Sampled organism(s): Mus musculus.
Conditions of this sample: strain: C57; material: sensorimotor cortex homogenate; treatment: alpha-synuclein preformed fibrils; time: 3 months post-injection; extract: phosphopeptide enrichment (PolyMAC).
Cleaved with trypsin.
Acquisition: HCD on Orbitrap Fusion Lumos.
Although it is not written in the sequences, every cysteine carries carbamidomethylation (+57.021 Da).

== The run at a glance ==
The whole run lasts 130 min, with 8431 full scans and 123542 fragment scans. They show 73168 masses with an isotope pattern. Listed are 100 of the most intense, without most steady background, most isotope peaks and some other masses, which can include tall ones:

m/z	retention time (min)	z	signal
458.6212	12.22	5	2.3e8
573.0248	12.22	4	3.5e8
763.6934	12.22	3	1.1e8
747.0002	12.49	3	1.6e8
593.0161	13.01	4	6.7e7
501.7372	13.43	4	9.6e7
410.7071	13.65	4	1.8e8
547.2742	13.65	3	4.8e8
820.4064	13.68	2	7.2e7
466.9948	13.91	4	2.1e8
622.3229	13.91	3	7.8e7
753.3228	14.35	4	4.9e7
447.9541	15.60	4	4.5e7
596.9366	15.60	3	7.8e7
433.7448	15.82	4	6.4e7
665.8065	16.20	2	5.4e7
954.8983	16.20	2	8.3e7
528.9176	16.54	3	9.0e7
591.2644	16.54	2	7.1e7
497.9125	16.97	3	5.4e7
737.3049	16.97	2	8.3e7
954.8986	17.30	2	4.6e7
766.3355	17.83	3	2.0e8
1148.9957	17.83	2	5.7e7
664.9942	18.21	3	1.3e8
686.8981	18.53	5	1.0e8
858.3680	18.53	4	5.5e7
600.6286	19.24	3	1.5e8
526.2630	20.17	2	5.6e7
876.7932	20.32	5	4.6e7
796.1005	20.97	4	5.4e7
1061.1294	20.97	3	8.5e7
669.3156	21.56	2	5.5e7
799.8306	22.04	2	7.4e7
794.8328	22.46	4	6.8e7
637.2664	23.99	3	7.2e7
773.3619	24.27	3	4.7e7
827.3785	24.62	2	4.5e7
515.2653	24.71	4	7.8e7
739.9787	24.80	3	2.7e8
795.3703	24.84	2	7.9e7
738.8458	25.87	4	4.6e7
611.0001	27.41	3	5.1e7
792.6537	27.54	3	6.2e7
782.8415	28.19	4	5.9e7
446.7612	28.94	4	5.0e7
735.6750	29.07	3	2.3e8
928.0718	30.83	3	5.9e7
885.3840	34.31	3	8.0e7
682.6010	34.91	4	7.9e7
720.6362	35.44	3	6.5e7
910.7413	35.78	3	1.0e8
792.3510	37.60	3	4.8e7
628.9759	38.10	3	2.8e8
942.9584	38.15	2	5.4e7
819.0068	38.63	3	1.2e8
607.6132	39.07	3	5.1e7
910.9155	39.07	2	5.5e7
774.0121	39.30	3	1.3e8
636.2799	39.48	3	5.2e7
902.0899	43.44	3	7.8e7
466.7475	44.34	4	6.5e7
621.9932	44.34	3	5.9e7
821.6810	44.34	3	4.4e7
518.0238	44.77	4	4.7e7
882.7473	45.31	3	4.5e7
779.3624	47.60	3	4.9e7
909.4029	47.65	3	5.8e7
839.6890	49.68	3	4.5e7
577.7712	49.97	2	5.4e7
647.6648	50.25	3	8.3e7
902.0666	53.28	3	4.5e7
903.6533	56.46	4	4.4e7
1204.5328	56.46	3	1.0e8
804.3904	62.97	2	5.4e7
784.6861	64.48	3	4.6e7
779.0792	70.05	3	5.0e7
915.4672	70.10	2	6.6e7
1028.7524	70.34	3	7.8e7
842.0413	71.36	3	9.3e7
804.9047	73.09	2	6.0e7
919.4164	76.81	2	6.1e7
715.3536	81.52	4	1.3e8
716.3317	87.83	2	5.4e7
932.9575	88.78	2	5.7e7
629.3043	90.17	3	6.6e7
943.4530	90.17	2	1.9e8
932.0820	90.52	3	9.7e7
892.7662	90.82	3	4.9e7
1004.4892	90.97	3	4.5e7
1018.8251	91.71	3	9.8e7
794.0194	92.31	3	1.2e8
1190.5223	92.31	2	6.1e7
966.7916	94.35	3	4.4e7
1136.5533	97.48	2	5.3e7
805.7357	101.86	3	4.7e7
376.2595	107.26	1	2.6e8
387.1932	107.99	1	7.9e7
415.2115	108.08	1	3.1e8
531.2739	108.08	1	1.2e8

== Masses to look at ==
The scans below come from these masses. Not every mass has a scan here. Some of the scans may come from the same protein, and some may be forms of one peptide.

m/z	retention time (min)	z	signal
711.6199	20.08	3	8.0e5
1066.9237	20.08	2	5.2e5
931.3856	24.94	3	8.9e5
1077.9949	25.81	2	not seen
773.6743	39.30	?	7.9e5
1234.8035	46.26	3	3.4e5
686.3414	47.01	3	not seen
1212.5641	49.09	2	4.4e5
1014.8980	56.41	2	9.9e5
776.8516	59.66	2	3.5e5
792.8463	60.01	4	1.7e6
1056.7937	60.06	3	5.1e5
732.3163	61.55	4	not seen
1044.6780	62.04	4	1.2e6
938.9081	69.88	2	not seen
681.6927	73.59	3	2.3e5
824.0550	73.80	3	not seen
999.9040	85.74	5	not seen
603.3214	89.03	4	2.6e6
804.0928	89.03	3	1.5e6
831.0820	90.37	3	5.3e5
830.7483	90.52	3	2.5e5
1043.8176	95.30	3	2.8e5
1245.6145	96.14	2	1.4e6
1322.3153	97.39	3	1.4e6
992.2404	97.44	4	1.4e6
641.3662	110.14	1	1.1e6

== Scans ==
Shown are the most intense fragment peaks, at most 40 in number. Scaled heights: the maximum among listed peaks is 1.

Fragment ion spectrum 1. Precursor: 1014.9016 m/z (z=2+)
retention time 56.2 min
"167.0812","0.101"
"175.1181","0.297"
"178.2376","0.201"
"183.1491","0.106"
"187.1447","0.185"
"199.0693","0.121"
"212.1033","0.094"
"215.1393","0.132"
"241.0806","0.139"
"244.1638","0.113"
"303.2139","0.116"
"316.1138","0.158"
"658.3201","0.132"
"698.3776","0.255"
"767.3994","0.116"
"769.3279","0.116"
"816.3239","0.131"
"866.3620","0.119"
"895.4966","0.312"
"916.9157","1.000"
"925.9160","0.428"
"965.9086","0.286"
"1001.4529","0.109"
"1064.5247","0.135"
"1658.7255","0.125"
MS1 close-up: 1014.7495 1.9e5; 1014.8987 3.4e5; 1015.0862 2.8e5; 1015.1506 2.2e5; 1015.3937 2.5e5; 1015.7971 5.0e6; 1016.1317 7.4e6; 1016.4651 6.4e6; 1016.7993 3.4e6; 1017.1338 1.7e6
Identified fragments: nothing assigned
Likeliest peptide: unidentified

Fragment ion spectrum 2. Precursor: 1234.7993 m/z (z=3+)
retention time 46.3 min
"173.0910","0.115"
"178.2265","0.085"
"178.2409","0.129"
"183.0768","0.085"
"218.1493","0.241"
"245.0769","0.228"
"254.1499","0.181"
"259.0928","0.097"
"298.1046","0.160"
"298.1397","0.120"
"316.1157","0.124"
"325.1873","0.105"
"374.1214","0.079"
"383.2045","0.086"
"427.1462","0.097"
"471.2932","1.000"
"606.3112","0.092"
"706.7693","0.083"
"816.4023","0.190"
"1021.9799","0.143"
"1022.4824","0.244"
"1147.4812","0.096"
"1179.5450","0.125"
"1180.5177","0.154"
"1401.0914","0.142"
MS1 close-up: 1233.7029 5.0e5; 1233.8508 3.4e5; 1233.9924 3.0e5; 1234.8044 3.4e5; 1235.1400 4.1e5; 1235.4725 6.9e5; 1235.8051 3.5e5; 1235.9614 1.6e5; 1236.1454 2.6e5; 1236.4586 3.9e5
Identified fragments:
218.1493  y2+
471.2932  y5+
816.4023  y8+
1021.9799  y18++
316.1157  b3+
183.0768  b2-H2O+
298.1046  b3-H2O+
427.1462  b4-H2O+
173.0910  a2+
245.0769  internal DE
254.1499  internal PGV
259.0928  internal EE
325.1873  internal PGVA
374.1214  internal DEE
383.2045  internal PER
1022.4824  y18++ 13C
Likeliest peptide: EADEEDS[+79.9663]DEETS[+79.9663]YPERSEQEEELESEPGVAK
Confidence in the match: 0.20
Other contenders: EADEEDSDEET[+79.9663]S[+79.9663]YPERSEQEEELESEPGVAK, 0.10; EADEEDS[+79.9663]DEET[+79.9663]SYPERSEQEEELESEPGVAK, 0.10; EADEEDS[+79.9663]DEETSY[+79.9663]PERSEQEEELESEPGVAK, 0.05
The peaks do not settle the modification site.

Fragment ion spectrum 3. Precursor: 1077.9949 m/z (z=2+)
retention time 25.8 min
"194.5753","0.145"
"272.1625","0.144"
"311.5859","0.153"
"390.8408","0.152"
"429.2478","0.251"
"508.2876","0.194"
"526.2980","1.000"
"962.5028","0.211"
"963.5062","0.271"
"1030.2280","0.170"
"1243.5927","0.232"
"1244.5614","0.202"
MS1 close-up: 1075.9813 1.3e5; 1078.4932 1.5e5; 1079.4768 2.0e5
Identified fragments:
429.2478  y4+
526.2980  y5+
962.5028  y10+
272.1625  b3+
1243.5927  y13-H3PO4+
Likeliest peptide: SLAASGAQQPDS[+79.9663]PGGPQPPGQK
Confidence in the match: 0.60
Other contenders: none found

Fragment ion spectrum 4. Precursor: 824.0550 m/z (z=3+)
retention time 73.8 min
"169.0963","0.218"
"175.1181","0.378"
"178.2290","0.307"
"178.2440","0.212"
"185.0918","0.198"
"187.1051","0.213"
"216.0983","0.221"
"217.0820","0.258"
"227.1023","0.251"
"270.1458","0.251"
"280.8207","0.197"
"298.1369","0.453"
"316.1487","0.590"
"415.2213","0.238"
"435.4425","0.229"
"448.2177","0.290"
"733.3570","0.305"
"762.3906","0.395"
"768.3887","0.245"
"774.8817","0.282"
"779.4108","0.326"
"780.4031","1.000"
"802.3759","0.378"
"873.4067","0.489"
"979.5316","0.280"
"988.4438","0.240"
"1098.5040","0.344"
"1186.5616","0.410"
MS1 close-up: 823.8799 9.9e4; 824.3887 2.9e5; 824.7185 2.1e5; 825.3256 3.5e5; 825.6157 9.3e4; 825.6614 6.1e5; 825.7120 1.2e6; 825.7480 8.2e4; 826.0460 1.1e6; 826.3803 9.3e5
Identified fragments:
448.2177  y3+
733.3570  y6+
187.1051  b2+
316.1487  b3+
415.2213  b4+
216.0983  y3-NH3++
802.3759  y7-H3PO4+
873.4067  y8-H3PO4+
1186.5616  y11-H3PO4+
169.0963  b2-H2O+
298.1369  b3-H2O+
217.0820  internal SE
Likeliest peptide: VSEVIGTVSNTVAQNAS[+79.9663]PTSWDK
Confidence in the match: 0.85
Other contenders: none found

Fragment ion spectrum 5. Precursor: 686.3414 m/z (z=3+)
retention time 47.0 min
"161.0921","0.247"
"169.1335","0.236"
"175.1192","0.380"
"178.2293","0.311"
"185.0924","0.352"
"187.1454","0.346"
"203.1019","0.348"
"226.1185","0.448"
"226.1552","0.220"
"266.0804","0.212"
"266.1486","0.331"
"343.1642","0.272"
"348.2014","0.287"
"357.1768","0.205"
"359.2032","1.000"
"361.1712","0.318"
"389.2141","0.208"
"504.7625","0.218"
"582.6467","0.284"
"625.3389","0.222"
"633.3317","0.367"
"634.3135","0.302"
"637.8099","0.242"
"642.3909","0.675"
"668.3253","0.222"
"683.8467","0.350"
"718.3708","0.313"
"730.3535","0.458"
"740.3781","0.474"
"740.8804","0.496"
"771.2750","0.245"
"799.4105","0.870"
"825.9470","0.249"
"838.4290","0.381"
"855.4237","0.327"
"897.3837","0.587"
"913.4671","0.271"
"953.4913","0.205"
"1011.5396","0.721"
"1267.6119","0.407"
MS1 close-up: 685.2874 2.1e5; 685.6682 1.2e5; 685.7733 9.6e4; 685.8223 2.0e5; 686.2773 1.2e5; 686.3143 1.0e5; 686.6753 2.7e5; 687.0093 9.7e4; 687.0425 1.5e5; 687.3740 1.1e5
Identified fragments:
389.2141  y3+
625.3389  y5+
1267.6119  y11+
634.3135  y11++
683.8467  y12++
740.3781  y13++
838.4290  y15++
187.1454  a2+
740.8804  y13++ 13C
Likeliest peptide: ITS[+79.9663]PVLVGEENNVVHNQK
Confidence in the match: 0.75
Other contenders: IT[+79.9663]SPVLVGEENNVVHNQK, 0.10
The peaks do not settle the modification site.

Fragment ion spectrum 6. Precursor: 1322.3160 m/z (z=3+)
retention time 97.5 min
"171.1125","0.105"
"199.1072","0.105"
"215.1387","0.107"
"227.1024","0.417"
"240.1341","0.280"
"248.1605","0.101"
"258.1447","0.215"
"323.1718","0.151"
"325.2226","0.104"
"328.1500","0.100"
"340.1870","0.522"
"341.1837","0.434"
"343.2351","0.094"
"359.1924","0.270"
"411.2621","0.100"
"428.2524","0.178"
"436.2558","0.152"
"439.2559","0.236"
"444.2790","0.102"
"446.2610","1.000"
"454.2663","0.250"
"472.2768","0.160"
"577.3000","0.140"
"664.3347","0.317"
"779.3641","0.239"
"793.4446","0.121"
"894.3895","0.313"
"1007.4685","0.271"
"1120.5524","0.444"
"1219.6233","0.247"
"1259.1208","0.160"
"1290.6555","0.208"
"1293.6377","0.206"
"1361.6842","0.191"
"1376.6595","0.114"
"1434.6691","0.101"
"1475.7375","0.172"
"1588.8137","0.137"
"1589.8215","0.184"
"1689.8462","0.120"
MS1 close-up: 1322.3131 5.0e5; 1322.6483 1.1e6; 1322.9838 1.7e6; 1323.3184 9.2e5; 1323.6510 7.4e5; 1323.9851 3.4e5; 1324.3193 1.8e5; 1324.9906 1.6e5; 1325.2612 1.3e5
Identified fragments:
248.1605  y2+
446.2610  y4+
577.3000  y5+
664.3347  y6+
779.3641  y7+
894.3895  y8+
1007.4685  y9+
1120.5524  y10+
1219.6233  y11+
1290.6555  y12+
1361.6842  y13+
1475.7375  y14+
1588.8137  y15+
171.1125  b2+
258.1447  b3+
472.2768  b5+
428.2524  y4-H2O+
240.1341  b3-H2O+
454.2663  b5-H2O+
793.4446  b8-H2O+
444.2790  a5+
199.1072  internal TP
215.1387  internal LT
227.1024  internal PE
328.1500  internal TPE
340.1870  internal PEI
359.1924  internal GSLT
439.2559  internal PEIV
1589.8215  y15+ 13C
Likeliest peptide: LGSLTPEIVSTPSS[+79.9663]PEEEDKSILNAAVLIDDSMPTTK
Confidence in the match: 0.40
Other contenders: LGSLTPEIVST[+79.9663]PSSPEEEDKSILNAAVLIDDSMPTTK, 0.20; LGSLTPEIVSTPS[+79.9663]SPEEEDKSILNAAVLIDDSMPTTK, 0.10; LGSLTPEIVS[+79.9663]TPSSPEEEDKSILNAAVLIDDSMPTTK, 0.10
The peaks do not settle the modification site.

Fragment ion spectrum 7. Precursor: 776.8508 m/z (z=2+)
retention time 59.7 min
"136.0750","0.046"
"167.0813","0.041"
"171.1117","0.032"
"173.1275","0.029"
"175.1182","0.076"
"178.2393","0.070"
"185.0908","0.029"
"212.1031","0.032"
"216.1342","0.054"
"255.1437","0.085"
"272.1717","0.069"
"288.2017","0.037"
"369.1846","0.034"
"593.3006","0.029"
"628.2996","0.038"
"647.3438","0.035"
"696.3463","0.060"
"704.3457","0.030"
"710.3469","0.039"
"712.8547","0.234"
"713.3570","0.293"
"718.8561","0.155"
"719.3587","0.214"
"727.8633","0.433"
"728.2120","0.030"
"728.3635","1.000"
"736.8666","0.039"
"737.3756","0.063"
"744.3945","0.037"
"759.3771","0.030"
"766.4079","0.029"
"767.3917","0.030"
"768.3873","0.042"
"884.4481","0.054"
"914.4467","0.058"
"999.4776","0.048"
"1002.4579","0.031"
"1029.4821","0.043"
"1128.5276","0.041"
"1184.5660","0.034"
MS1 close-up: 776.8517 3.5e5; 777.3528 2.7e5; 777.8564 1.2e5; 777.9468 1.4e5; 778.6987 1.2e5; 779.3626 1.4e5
Identified fragments:
175.1182  y1+
272.1717  y2+
696.3463  y5+
767.3917  y6+
914.4467  y7+
1029.4821  y8+
593.3006  y9++
255.1437  y2-NH3+
369.1846  y3-NH3+
759.3771  b7-H3PO4+
173.1275  a2+
727.8633  p-H3PO4++
136.0750  immonium Y
Likeliest peptide: LSS[+79.9663]RDFAFYNPR
Confidence in the match: 0.50
Other contenders: LS[+79.9663]SRDFAFYNPR, 0.45
The peaks do not settle the modification site.

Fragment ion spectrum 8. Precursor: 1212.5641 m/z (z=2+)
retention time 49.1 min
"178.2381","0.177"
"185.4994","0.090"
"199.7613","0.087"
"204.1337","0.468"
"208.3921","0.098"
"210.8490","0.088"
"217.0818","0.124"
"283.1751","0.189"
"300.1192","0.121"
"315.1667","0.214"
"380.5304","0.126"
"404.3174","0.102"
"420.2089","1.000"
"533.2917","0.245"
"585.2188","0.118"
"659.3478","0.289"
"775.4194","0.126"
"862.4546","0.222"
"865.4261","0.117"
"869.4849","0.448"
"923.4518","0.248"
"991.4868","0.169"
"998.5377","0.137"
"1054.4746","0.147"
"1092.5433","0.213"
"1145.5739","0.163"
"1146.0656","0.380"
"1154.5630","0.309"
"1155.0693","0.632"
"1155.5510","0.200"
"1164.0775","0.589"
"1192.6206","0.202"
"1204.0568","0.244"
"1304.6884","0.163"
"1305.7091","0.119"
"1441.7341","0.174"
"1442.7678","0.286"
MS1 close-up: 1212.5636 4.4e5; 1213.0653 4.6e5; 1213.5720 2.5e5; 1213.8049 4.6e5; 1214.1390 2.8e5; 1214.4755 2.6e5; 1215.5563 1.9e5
Identified fragments:
204.1337  y2+
420.2089  y4+
533.2917  y5+
775.4194  y7+
991.4868  y9+
1092.5433  y10+
1304.6884  y12+
1441.7341  y13+
862.4546  y16++
217.0818  b2+
315.1667  y3-H2O+
300.1192  b3-H2O+
1204.0568  p-NH3++
283.1751  internal PGK
Likeliest peptide: ESTESS[+79.9663]PGKHLVTSEELISEGK
Confidence in the match: 0.50
Other contenders: ESTES[+79.9663]SPGKHLVTSEELISEGK, 0.25; EST[+79.9663]ESSPGKHLVTSEELISEGK, 0.10
The peaks do not settle the modification site.

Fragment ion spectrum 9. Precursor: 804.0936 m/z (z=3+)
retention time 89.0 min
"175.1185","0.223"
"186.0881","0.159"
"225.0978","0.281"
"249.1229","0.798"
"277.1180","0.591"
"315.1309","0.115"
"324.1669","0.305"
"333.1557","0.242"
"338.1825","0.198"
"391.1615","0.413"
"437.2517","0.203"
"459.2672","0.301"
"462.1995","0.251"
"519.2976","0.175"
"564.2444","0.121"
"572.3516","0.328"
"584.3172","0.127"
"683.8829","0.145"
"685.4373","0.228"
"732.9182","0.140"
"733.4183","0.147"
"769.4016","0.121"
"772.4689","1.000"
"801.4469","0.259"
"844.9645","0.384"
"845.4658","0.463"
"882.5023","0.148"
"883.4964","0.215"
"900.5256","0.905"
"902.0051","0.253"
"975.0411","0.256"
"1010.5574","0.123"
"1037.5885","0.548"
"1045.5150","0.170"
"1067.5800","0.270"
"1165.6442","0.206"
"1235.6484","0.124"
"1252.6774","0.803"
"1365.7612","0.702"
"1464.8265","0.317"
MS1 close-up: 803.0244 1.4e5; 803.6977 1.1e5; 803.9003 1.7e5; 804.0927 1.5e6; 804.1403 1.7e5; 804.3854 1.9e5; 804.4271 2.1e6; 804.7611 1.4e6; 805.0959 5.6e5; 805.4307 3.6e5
Identified fragments:
175.1185  y1+
459.2672  y4+
572.3516  y5+
685.4373  y6+
772.4689  y7+
900.5256  y8+
1037.5885  y9+
519.2976  y9++
1165.6442  y10+
1252.6774  y11+
1365.7612  y12+
1464.8265  y13+
732.9182  y13++
801.4469  y14++
844.9645  y15++
975.0411  y17++
1010.5574  y18++
1067.5800  y19++
277.1180  b2+
391.1615  b3+
462.1995  b4+
1045.5150  b9+
883.4964  y8-NH3+
1235.6484  y11-NH3+
249.1229  a2+
186.0881  internal NA
225.0978  internal SH
315.1309  internal ENA
324.1669  internal SHV
333.1557  internal NAF
338.1825  internal LSH
437.2517  internal LSHV
733.4183  y13++ 13C
845.4658  y15++ 13C
Likeliest peptide: FENAFLSHVISQHQSLLGNIR
Confidence in the match: 0.99
Other contenders: none found

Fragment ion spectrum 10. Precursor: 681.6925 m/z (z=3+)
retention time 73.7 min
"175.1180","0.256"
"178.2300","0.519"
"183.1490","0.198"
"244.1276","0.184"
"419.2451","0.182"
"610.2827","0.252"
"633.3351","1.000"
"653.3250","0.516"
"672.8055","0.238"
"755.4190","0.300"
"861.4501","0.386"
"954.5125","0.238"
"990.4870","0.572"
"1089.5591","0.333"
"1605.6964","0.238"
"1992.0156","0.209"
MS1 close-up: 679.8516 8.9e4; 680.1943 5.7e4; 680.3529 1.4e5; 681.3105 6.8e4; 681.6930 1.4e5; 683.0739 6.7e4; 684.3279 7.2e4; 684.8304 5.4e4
Identified fragments:
175.1180  y1+
419.2451  y3+
633.3351  y5+
861.4501  y7+
990.4870  y8+
1089.5591  y9+
755.4190  b6+
954.5125  b8+
Likeliest peptide: RLQQTQAQVEEVVDIMR
Confidence in the match: 0.90
Other contenders: none found

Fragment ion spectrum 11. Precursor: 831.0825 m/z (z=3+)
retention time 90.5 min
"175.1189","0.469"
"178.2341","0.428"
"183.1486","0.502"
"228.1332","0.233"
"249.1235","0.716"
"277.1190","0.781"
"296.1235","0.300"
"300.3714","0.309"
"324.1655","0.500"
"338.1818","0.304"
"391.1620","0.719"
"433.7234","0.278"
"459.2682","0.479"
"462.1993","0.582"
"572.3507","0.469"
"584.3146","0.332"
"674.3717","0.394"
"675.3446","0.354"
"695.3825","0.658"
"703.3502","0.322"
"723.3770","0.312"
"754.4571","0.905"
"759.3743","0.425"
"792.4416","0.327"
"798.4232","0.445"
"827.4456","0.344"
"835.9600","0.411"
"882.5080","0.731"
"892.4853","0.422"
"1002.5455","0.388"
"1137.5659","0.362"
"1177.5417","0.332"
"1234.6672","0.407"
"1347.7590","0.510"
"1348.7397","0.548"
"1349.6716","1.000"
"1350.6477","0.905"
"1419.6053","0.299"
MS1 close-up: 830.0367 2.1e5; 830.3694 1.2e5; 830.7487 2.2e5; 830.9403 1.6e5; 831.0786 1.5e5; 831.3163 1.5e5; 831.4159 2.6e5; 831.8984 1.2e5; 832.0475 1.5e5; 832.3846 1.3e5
Identified fragments:
175.1189  y1+
459.2682  y4+
572.3507  y5+
277.1190  b2+
391.1620  b3+
462.1993  b4+
754.4571  y7-H3PO4+
1234.6672  y11-H3PO4+
1347.7590  y12-H3PO4+
792.4416  y14-H3PO4++
835.9600  y15-H3PO4++
249.1235  a2+
228.1332  internal NI
324.1655  internal SHV
338.1818  internal LSH
Likeliest peptide: FENAFLSHVISQHQS[+79.9663]LLGNIR picked at isotope +1
Confidence in the match: 0.99
Other contenders: none found

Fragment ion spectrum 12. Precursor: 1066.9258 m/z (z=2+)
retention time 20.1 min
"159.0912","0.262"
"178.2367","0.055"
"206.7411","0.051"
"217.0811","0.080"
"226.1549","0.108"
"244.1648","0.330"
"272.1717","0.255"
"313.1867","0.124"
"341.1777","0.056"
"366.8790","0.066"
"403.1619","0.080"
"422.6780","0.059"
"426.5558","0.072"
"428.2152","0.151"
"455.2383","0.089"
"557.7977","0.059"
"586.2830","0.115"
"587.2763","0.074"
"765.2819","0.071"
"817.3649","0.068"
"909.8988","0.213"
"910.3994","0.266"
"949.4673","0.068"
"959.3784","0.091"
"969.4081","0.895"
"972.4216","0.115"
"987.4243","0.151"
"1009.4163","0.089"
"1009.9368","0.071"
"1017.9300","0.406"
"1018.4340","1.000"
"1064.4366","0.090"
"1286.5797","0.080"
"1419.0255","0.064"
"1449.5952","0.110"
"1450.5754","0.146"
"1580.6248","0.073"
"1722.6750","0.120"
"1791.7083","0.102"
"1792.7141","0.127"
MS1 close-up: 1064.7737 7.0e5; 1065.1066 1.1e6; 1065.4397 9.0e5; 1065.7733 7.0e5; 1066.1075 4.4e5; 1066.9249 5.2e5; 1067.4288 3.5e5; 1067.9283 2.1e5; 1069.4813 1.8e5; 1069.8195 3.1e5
Identified fragments:
244.1648  y2+
217.0811  b2+
403.1619  b3+
1449.5952  b14+
1722.6750  b17+
226.1549  y2-H2O+
313.1867  y3-H3PO4+
428.2152  y4-H3PO4+
586.2830  y6-H3PO4+
972.4216  y10-H3PO4+
1286.5797  y13-H3PO4+
909.8988  y18-H3PO4++
1791.7083  b18-H3PO4+
1017.9300  p-H3PO4++
159.0912  immonium W
910.3994  y18-H3PO4++ 13C
1792.7141  b18-H3PO4+ 13C
Likeliest peptide: TDWSSGDASRPSSDSADS[+79.9663]PK
Confidence in the match: 0.90
Other contenders: none found

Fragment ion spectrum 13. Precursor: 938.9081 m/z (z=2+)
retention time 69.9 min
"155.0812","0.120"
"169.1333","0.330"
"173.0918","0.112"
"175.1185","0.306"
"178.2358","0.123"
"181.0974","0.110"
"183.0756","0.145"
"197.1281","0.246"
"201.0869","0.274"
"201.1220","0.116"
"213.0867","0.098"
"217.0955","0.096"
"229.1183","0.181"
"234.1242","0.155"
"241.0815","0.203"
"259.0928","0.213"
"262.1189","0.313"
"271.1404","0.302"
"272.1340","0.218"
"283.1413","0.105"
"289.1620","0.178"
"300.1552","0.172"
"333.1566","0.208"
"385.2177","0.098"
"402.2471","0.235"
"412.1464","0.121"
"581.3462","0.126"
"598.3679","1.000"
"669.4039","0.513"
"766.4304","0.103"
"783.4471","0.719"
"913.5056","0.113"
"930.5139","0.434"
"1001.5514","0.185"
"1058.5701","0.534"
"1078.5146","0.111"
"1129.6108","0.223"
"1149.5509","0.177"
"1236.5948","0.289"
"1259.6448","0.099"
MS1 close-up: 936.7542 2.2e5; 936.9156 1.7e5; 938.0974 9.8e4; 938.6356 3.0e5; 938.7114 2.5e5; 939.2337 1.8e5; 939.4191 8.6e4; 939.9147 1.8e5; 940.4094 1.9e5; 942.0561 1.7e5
Identified fragments:
175.1185  y1+
289.1620  y2+
1078.5146  y10+
1149.5509  y11+
1236.5948  y12+
272.1340  y2-NH3+
Likeliest peptide: S[+79.9663]SSDALSASFNGDVLGNR
Confidence in the match: 0.80
Other contenders: SSS[+79.9663]DALSASFNGDVLGNR, 0.05
The peaks do not settle the modification site.

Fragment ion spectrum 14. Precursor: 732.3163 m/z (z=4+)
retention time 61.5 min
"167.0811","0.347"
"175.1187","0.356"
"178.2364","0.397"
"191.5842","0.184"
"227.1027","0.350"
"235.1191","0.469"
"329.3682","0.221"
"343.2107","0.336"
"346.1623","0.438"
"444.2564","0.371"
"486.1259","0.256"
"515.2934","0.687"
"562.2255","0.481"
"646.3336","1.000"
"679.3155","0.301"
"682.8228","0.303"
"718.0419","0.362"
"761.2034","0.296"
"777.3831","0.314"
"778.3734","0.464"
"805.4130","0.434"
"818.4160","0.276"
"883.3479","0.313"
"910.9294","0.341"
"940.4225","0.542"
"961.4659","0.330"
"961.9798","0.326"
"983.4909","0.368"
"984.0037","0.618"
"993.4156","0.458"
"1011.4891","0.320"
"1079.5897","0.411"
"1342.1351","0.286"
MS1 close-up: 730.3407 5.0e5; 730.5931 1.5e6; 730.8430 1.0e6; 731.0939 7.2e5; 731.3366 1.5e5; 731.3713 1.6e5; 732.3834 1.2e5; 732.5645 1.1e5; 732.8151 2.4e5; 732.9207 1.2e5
Identified fragments:
175.1187  y1+
343.2107  y3+
444.2564  y4+
515.2934  y5+
646.3336  y6+
777.3831  y7+
940.4225  y8+
1011.4891  y9+
346.1623  b3+
993.4156  b19++
883.3479  b17-H2O++
Likeliest peptide: AHHPLSGS[+79.9663]PEENSSTATMAYMMATPAR picked at isotope +1
Confidence in the match: 0.45
Other contenders: AHHPLS[+79.9663]GSPEENSSTATMAYMMATPAR picked at isotope +1, 0.10; AHHPLSGSPEENS[+79.9663]STATMAYMMATPAR picked at isotope +1, 0.10; AHHPLSGSPEENSS[+79.9663]TATMAYMMATPAR picked at isotope +1, 0.10
The peaks do not settle the modification site.

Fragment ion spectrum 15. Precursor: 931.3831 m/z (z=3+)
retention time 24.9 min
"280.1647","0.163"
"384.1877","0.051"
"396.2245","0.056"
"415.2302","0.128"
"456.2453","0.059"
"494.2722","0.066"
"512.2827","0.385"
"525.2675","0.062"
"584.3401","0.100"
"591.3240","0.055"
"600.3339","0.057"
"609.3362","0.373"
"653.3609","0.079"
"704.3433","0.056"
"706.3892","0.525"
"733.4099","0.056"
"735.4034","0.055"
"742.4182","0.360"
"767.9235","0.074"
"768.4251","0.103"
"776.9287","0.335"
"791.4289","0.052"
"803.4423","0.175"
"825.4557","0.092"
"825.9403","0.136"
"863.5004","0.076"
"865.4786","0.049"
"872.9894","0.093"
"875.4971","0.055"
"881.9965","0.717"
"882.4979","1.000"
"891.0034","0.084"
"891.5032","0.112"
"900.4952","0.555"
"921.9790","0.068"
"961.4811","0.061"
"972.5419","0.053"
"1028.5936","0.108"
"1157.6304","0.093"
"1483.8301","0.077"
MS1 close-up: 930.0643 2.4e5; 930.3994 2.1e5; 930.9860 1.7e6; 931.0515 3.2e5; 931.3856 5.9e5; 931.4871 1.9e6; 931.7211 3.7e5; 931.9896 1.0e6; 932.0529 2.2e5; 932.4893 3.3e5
Identified fragments:
600.3339  y5+
768.4251  y7-H3PO4+
865.4786  y8-H3PO4+
Likeliest peptide: DAEAGGSQSQT[+79.9663]PGSTASSEPVS[+79.9663]PVQEK picked at isotope +1
Confidence in the match: 0.15
Other contenders: DAEAGGSQSQTPGSTASS[+79.9663]EPVS[+79.9663]PVQEK picked at isotope +1, 0.10; DAEAGGSQSQTPGSTAS[+79.9663]SEPVS[+79.9663]PVQEK picked at isotope +1, 0.10; DAEAGGS[+79.9663]QSQTPGSTASSEPVS[+79.9663]PVQEK picked at isotope +1, 0.05
The peaks do not settle the modification site.

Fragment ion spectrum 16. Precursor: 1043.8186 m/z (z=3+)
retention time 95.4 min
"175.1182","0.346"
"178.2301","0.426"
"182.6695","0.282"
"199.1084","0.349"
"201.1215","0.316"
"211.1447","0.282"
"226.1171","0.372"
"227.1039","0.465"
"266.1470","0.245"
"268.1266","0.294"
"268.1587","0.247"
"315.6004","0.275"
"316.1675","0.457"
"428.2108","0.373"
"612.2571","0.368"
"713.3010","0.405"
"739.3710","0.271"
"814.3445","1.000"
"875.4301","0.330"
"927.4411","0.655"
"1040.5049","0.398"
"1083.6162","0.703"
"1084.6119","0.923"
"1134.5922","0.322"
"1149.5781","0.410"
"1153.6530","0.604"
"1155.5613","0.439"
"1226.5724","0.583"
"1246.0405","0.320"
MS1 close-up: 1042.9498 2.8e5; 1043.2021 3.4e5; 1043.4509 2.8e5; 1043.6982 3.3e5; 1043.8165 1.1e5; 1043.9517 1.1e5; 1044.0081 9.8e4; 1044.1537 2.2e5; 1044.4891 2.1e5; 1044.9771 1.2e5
Identified fragments:
175.1182  y1+
612.2571  y5+
713.3010  y6+
814.3445  y7+
927.4411  y8+
1040.5049  y9+
1155.5613  y10+
1226.5724  y11+
Likeliest peptide: LFCSGTVSSATFLESCGVADLITTCYGGR
Confidence in the match: 0.90
Other contenders: none found

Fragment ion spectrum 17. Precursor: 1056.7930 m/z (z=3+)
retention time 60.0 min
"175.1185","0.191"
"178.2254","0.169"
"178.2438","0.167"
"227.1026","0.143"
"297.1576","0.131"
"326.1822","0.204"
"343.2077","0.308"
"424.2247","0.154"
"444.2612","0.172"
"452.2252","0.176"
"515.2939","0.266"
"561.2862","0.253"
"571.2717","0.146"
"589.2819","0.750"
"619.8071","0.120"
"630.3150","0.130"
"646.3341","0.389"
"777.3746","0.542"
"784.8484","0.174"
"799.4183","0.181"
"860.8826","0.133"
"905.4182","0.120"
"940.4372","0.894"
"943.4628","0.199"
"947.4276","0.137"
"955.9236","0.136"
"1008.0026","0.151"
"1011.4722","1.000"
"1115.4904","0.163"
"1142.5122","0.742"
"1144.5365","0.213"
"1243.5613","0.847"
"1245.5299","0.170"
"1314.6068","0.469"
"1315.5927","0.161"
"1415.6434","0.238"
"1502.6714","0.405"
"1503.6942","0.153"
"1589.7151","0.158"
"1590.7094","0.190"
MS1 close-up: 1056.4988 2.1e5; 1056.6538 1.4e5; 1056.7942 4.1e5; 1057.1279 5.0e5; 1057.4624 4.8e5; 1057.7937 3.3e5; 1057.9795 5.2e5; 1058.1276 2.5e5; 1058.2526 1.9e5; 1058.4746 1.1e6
Identified fragments:
175.1185  y1+
343.2077  y3+
444.2612  y4+
515.2939  y5+
646.3341  y6+
777.3746  y7+
940.4372  y8+
1011.4722  y9+
1142.5122  y10+
1243.5613  y11+
1314.6068  y12+
1415.6434  y13+
1502.6714  y14+
1589.7151  y15+
452.2252  b4+
589.2819  b5+
799.4183  b7+
943.4628  b9+
326.1822  y3-NH3+
227.1026  b2-NH3+
297.1576  b3-H2O+
571.2717  b5-H2O+
784.8484  b15-H3PO4++
561.2862  a5+
1590.7094  y15+ 13C
Likeliest peptide: DKAHHPLSGS[+79.9663]PEENSSTATMAYMMATPAR
Confidence in the match: 0.85
Other contenders: DKAHHPLS[+79.9663]GSPEENSSTATMAYMMATPAR, 0.10
The peaks do not settle the modification site.

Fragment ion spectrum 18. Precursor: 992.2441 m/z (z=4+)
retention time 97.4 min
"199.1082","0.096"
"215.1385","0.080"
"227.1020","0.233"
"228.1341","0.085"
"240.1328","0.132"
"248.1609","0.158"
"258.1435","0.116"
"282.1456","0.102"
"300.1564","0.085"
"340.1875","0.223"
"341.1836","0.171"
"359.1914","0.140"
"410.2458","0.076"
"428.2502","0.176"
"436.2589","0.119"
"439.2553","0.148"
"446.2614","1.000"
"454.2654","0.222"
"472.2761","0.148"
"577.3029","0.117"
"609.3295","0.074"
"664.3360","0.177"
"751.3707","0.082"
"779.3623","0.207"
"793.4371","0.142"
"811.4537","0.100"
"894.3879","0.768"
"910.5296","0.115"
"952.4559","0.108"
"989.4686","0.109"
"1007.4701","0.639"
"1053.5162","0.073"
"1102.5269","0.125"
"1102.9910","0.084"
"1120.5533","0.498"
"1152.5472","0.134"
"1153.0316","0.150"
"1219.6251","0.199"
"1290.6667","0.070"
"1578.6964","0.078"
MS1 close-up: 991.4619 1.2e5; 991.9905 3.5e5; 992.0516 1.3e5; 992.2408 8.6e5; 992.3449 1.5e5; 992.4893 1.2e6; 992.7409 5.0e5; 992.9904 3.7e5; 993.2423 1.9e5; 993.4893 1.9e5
Identified fragments:
248.1609  y2+
446.2614  y4+
577.3029  y5+
664.3360  y6+
779.3623  y7+
894.3879  y8+
1007.4701  y9+
1120.5533  y10+
1219.6251  y11+
1290.6667  y12+
258.1435  b3+
472.2761  b5+
811.4537  b8+
910.5296  b9+
428.2502  y4-H2O+
989.4686  y9-H2O+
240.1328  b3-H2O+
454.2654  b5-H2O+
793.4371  b8-H2O+
199.1082  internal TP
215.1385  internal LT
227.1020  internal PE
228.1341  internal LN
282.1456  internal PTT-H2O
300.1564  internal PTT
340.1875  internal PEI
359.1914  internal GSLT
439.2553  internal PEIV
Likeliest peptide: LGSLTPEIVSTPSS[+79.9663]PEEEDKSILNAAVLIDDSMPTTK picked at isotope +1
Confidence in the match: 0.40
Other contenders: LGSLTPEIVST[+79.9663]PSSPEEEDKSILNAAVLIDDSMPTTK picked at isotope +1, 0.25; LGSLTPEIVSTPS[+79.9663]SPEEEDKSILNAAVLIDDSMPTTK picked at isotope +1, 0.10; LGSLTPEIVSTPSSPEEEDKS[+79.9663]ILNAAVLIDDSMPTTK picked at isotope +1, 0.10
The peaks do not settle the modification site.

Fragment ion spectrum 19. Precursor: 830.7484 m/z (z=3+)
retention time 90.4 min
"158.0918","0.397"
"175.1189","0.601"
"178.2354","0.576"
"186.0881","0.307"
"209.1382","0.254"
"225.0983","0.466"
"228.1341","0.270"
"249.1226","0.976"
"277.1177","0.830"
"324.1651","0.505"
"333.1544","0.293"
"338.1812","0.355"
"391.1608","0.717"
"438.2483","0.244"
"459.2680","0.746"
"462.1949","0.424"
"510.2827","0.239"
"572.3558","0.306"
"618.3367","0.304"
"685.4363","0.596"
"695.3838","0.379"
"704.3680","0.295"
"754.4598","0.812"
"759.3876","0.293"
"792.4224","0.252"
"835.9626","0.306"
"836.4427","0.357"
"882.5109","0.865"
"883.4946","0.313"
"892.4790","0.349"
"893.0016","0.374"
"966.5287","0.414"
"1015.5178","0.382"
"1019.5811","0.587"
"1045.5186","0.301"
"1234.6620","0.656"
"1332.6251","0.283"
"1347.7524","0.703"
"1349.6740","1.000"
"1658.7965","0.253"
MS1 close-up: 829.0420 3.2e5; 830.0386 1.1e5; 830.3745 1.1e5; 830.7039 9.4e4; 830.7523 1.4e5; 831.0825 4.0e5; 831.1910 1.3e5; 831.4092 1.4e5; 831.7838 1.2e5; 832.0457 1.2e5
Compared with scan 9, this peptide measures about 79.96 Da heavier. Shared peaks include that scan's b2+, b3+, b4+, b9+, y1+, y4+, y5+ and y6+. Moved by the same mass: that scan's y11+ to 1332.6251.
Identified fragments:
175.1189  y1+
459.2680  y4+
572.3558  y5+
685.4363  y6+
1332.6251  y11+
277.1177  b2+
391.1608  b3+
462.1949  b4+
1045.5186  b9+
158.0918  y1-NH3+
754.4598  y7-H3PO4+
882.5109  y8-H3PO4+
1019.5811  y9-H3PO4+
1234.6620  y11-H3PO4+
1347.7524  y12-H3PO4+
835.9626  y15-H3PO4++
249.1226  a2+
186.0881  internal NA
225.0983  internal SH
228.1341  internal NI
324.1651  internal SHV
333.1544  internal NAF
338.1812  internal LSH
Likeliest peptide: FENAFLSHVISQHQS[+79.9663]LLGNIR
Confidence in the match: 0.99
Other contenders: none found

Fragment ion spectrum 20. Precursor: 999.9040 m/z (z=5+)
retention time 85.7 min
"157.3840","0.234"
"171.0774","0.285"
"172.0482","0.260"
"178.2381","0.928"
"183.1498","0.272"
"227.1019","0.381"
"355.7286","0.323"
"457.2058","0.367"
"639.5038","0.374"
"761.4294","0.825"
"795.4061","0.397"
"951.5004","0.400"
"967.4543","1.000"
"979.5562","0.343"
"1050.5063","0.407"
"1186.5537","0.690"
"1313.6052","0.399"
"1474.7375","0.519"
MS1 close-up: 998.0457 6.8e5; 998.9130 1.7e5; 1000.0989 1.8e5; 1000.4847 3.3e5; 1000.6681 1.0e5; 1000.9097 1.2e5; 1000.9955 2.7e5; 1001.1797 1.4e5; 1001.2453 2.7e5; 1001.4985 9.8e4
Identified fragments: nothing assigned
Likeliest peptide: none found

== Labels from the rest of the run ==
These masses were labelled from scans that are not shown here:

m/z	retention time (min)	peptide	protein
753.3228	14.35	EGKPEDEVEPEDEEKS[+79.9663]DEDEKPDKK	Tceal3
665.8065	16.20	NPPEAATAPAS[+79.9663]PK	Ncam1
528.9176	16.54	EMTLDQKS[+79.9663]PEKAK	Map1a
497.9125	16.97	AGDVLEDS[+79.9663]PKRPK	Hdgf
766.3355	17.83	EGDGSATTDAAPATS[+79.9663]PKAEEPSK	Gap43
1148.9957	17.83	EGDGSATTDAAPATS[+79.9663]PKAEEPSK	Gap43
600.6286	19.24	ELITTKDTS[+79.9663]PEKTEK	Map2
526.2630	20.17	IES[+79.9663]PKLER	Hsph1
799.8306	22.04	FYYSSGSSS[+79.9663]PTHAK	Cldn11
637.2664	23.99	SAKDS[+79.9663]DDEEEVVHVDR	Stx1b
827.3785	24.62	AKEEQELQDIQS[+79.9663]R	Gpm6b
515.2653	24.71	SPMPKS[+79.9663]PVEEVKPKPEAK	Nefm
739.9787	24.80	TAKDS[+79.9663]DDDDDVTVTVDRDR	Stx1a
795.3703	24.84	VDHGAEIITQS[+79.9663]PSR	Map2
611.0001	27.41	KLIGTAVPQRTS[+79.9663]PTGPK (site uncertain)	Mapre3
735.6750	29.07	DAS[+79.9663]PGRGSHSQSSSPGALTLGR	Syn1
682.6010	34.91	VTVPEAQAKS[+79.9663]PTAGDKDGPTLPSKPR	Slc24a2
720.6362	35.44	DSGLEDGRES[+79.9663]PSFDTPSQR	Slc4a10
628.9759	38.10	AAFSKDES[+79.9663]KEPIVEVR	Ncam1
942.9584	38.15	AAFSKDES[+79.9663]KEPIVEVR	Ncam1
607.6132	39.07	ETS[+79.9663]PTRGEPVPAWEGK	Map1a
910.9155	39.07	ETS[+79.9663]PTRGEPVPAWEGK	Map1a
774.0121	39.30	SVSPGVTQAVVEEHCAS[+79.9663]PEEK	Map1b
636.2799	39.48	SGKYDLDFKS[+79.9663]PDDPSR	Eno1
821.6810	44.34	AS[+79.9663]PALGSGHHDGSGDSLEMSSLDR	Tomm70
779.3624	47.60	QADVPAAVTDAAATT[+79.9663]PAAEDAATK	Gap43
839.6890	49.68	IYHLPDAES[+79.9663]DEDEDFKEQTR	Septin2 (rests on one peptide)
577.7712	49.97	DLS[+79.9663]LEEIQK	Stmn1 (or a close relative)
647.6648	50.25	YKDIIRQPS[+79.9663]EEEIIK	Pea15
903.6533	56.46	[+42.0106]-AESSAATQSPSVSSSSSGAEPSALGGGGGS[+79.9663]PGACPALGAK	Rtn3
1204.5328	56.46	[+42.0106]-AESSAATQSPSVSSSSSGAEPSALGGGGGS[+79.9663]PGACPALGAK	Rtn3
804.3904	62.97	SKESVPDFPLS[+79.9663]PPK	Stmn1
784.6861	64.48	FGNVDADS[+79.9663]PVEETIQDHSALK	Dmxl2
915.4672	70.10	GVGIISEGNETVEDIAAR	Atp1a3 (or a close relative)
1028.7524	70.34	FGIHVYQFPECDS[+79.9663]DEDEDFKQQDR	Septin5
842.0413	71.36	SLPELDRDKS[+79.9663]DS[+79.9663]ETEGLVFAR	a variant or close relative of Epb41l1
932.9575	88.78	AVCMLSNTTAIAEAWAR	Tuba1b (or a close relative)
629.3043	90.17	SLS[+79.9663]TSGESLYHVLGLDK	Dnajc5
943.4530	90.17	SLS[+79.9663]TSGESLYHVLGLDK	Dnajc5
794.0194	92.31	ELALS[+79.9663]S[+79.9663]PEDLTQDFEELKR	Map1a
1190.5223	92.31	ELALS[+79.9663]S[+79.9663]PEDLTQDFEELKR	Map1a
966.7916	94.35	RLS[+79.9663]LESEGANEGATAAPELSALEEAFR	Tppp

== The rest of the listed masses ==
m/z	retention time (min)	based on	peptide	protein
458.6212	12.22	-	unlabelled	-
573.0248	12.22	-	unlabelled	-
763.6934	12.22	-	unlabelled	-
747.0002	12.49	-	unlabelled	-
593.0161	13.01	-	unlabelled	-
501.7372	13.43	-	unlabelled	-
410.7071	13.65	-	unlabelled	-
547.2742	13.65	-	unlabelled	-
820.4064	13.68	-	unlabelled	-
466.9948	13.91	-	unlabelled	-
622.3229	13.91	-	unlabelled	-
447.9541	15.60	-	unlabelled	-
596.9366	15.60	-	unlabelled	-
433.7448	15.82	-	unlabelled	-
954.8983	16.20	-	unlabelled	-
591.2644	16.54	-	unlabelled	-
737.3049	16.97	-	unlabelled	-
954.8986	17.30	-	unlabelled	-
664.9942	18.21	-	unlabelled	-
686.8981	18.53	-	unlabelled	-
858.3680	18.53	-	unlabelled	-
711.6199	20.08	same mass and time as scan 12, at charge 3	TDWSSGDASRPSSDSADS[+79.9663]PK	Arhgef12
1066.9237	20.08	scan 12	TDWSSGDASRPSSDSADS[+79.9663]PK	Arhgef12
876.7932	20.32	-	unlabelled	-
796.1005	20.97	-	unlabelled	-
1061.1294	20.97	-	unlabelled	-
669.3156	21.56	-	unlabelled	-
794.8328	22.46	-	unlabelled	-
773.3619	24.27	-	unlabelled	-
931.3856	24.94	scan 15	DAEAGGSQSQT[+79.9663]PGSTASSEPVS[+79.9663]PVQEK picked at isotope +1 (only a guess)	Arhgap32, if the peptide is right
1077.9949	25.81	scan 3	SLAASGAQQPDS[+79.9663]PGGPQPPGQK (uncertain)	Habp4, if the peptide is right
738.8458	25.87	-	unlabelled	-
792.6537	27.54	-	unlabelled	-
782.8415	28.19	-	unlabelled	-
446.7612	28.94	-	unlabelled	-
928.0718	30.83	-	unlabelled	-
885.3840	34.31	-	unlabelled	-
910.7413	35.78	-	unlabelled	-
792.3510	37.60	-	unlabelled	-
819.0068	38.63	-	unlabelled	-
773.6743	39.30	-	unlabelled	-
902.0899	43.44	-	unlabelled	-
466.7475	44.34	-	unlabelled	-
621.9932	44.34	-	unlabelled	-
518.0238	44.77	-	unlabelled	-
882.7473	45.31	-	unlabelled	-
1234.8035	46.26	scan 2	EADEEDS[+79.9663]DEETS[+79.9663]YPERSEQEEELESEPGVAK (only a guess)	Mtres1, if the peptide is right
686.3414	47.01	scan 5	ITS[+79.9663]PVLVGEENNVVHNQK (site uncertain)	Arhgef12
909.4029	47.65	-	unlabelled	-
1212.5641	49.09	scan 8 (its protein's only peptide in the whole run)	ESTESS[+79.9663]PGKHLVTSEELISEGK (site uncertain)	Nudt5 (rests on one peptide)
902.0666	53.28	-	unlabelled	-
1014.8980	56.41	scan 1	unlabelled	-
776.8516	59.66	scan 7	LSS[+79.9663]RDFAFYNPR (site uncertain)	Arhgap32
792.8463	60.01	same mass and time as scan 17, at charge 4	DKAHHPLSGS[+79.9663]PEENSSTATMAYMMATPAR (site uncertain)	Arhgap32
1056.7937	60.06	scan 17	DKAHHPLSGS[+79.9663]PEENSSTATMAYMMATPAR (site uncertain)	Arhgap32
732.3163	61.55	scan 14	AHHPLSGS[+79.9663]PEENSSTATMAYMMATPAR picked at isotope +1 (only a guess)	Arhgap32, if the peptide is right
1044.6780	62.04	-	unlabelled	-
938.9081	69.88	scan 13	S[+79.9663]SSDALSASFNGDVLGNR (site uncertain)	Arhgap32
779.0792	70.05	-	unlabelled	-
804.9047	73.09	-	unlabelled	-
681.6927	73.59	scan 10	RLQQTQAQVEEVVDIMR	Vamp1
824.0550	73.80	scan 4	VSEVIGTVSNTVAQNAS[+79.9663]PTSWDK	Arhgap32
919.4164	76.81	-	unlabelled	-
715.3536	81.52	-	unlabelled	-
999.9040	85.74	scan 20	unlabelled	-
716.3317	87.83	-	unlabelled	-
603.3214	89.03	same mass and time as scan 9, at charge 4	FENAFLSHVISQHQSLLGNIR	Atp5f1a
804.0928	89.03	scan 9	FENAFLSHVISQHQSLLGNIR	Atp5f1a
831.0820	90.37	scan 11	FENAFLSHVISQHQS[+79.9663]LLGNIR picked at isotope +1	Atp5f1a
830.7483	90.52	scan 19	FENAFLSHVISQHQS[+79.9663]LLGNIR	Atp5f1a
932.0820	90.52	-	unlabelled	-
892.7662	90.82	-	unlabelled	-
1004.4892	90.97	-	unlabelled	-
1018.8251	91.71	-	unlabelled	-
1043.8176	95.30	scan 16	LFCSGTVSSATFLESCGVADLITTCYGGR	Gpd1
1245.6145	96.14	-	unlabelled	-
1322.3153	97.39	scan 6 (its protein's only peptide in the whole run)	LGSLTPEIVSTPSS[+79.9663]PEEEDKSILNAAVLIDDSMPTTK (only a guess)	Ubxn2b, if the peptide is right (rests on one peptide)
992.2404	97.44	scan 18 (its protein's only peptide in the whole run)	LGSLTPEIVSTPSS[+79.9663]PEEEDKSILNAAVLIDDSMPTTK picked at isotope +1 (site uncertain)	Ubxn2b (rests on one peptide)
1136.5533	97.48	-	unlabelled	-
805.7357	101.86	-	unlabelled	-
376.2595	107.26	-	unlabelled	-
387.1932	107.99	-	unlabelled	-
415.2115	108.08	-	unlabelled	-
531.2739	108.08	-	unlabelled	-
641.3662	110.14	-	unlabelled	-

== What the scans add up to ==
- Scans 4, 7, 13 and 17: 4 peptides of Rho GTPase-activating protein 32 (Arhgap32, Q811P8). These scans cover residues 730-747, 919-941, 1246-1274 and 1687-1698 of its 2089 residues. Scans 14 and 15 may belong here too.
- Scans 5 and 12: 2 peptides of Rho guanine nucleotide exchange factor 12 (Arhgef12, Q8R4H2). These scans cover residues 188-205 and 292-311 of its 1543 residues.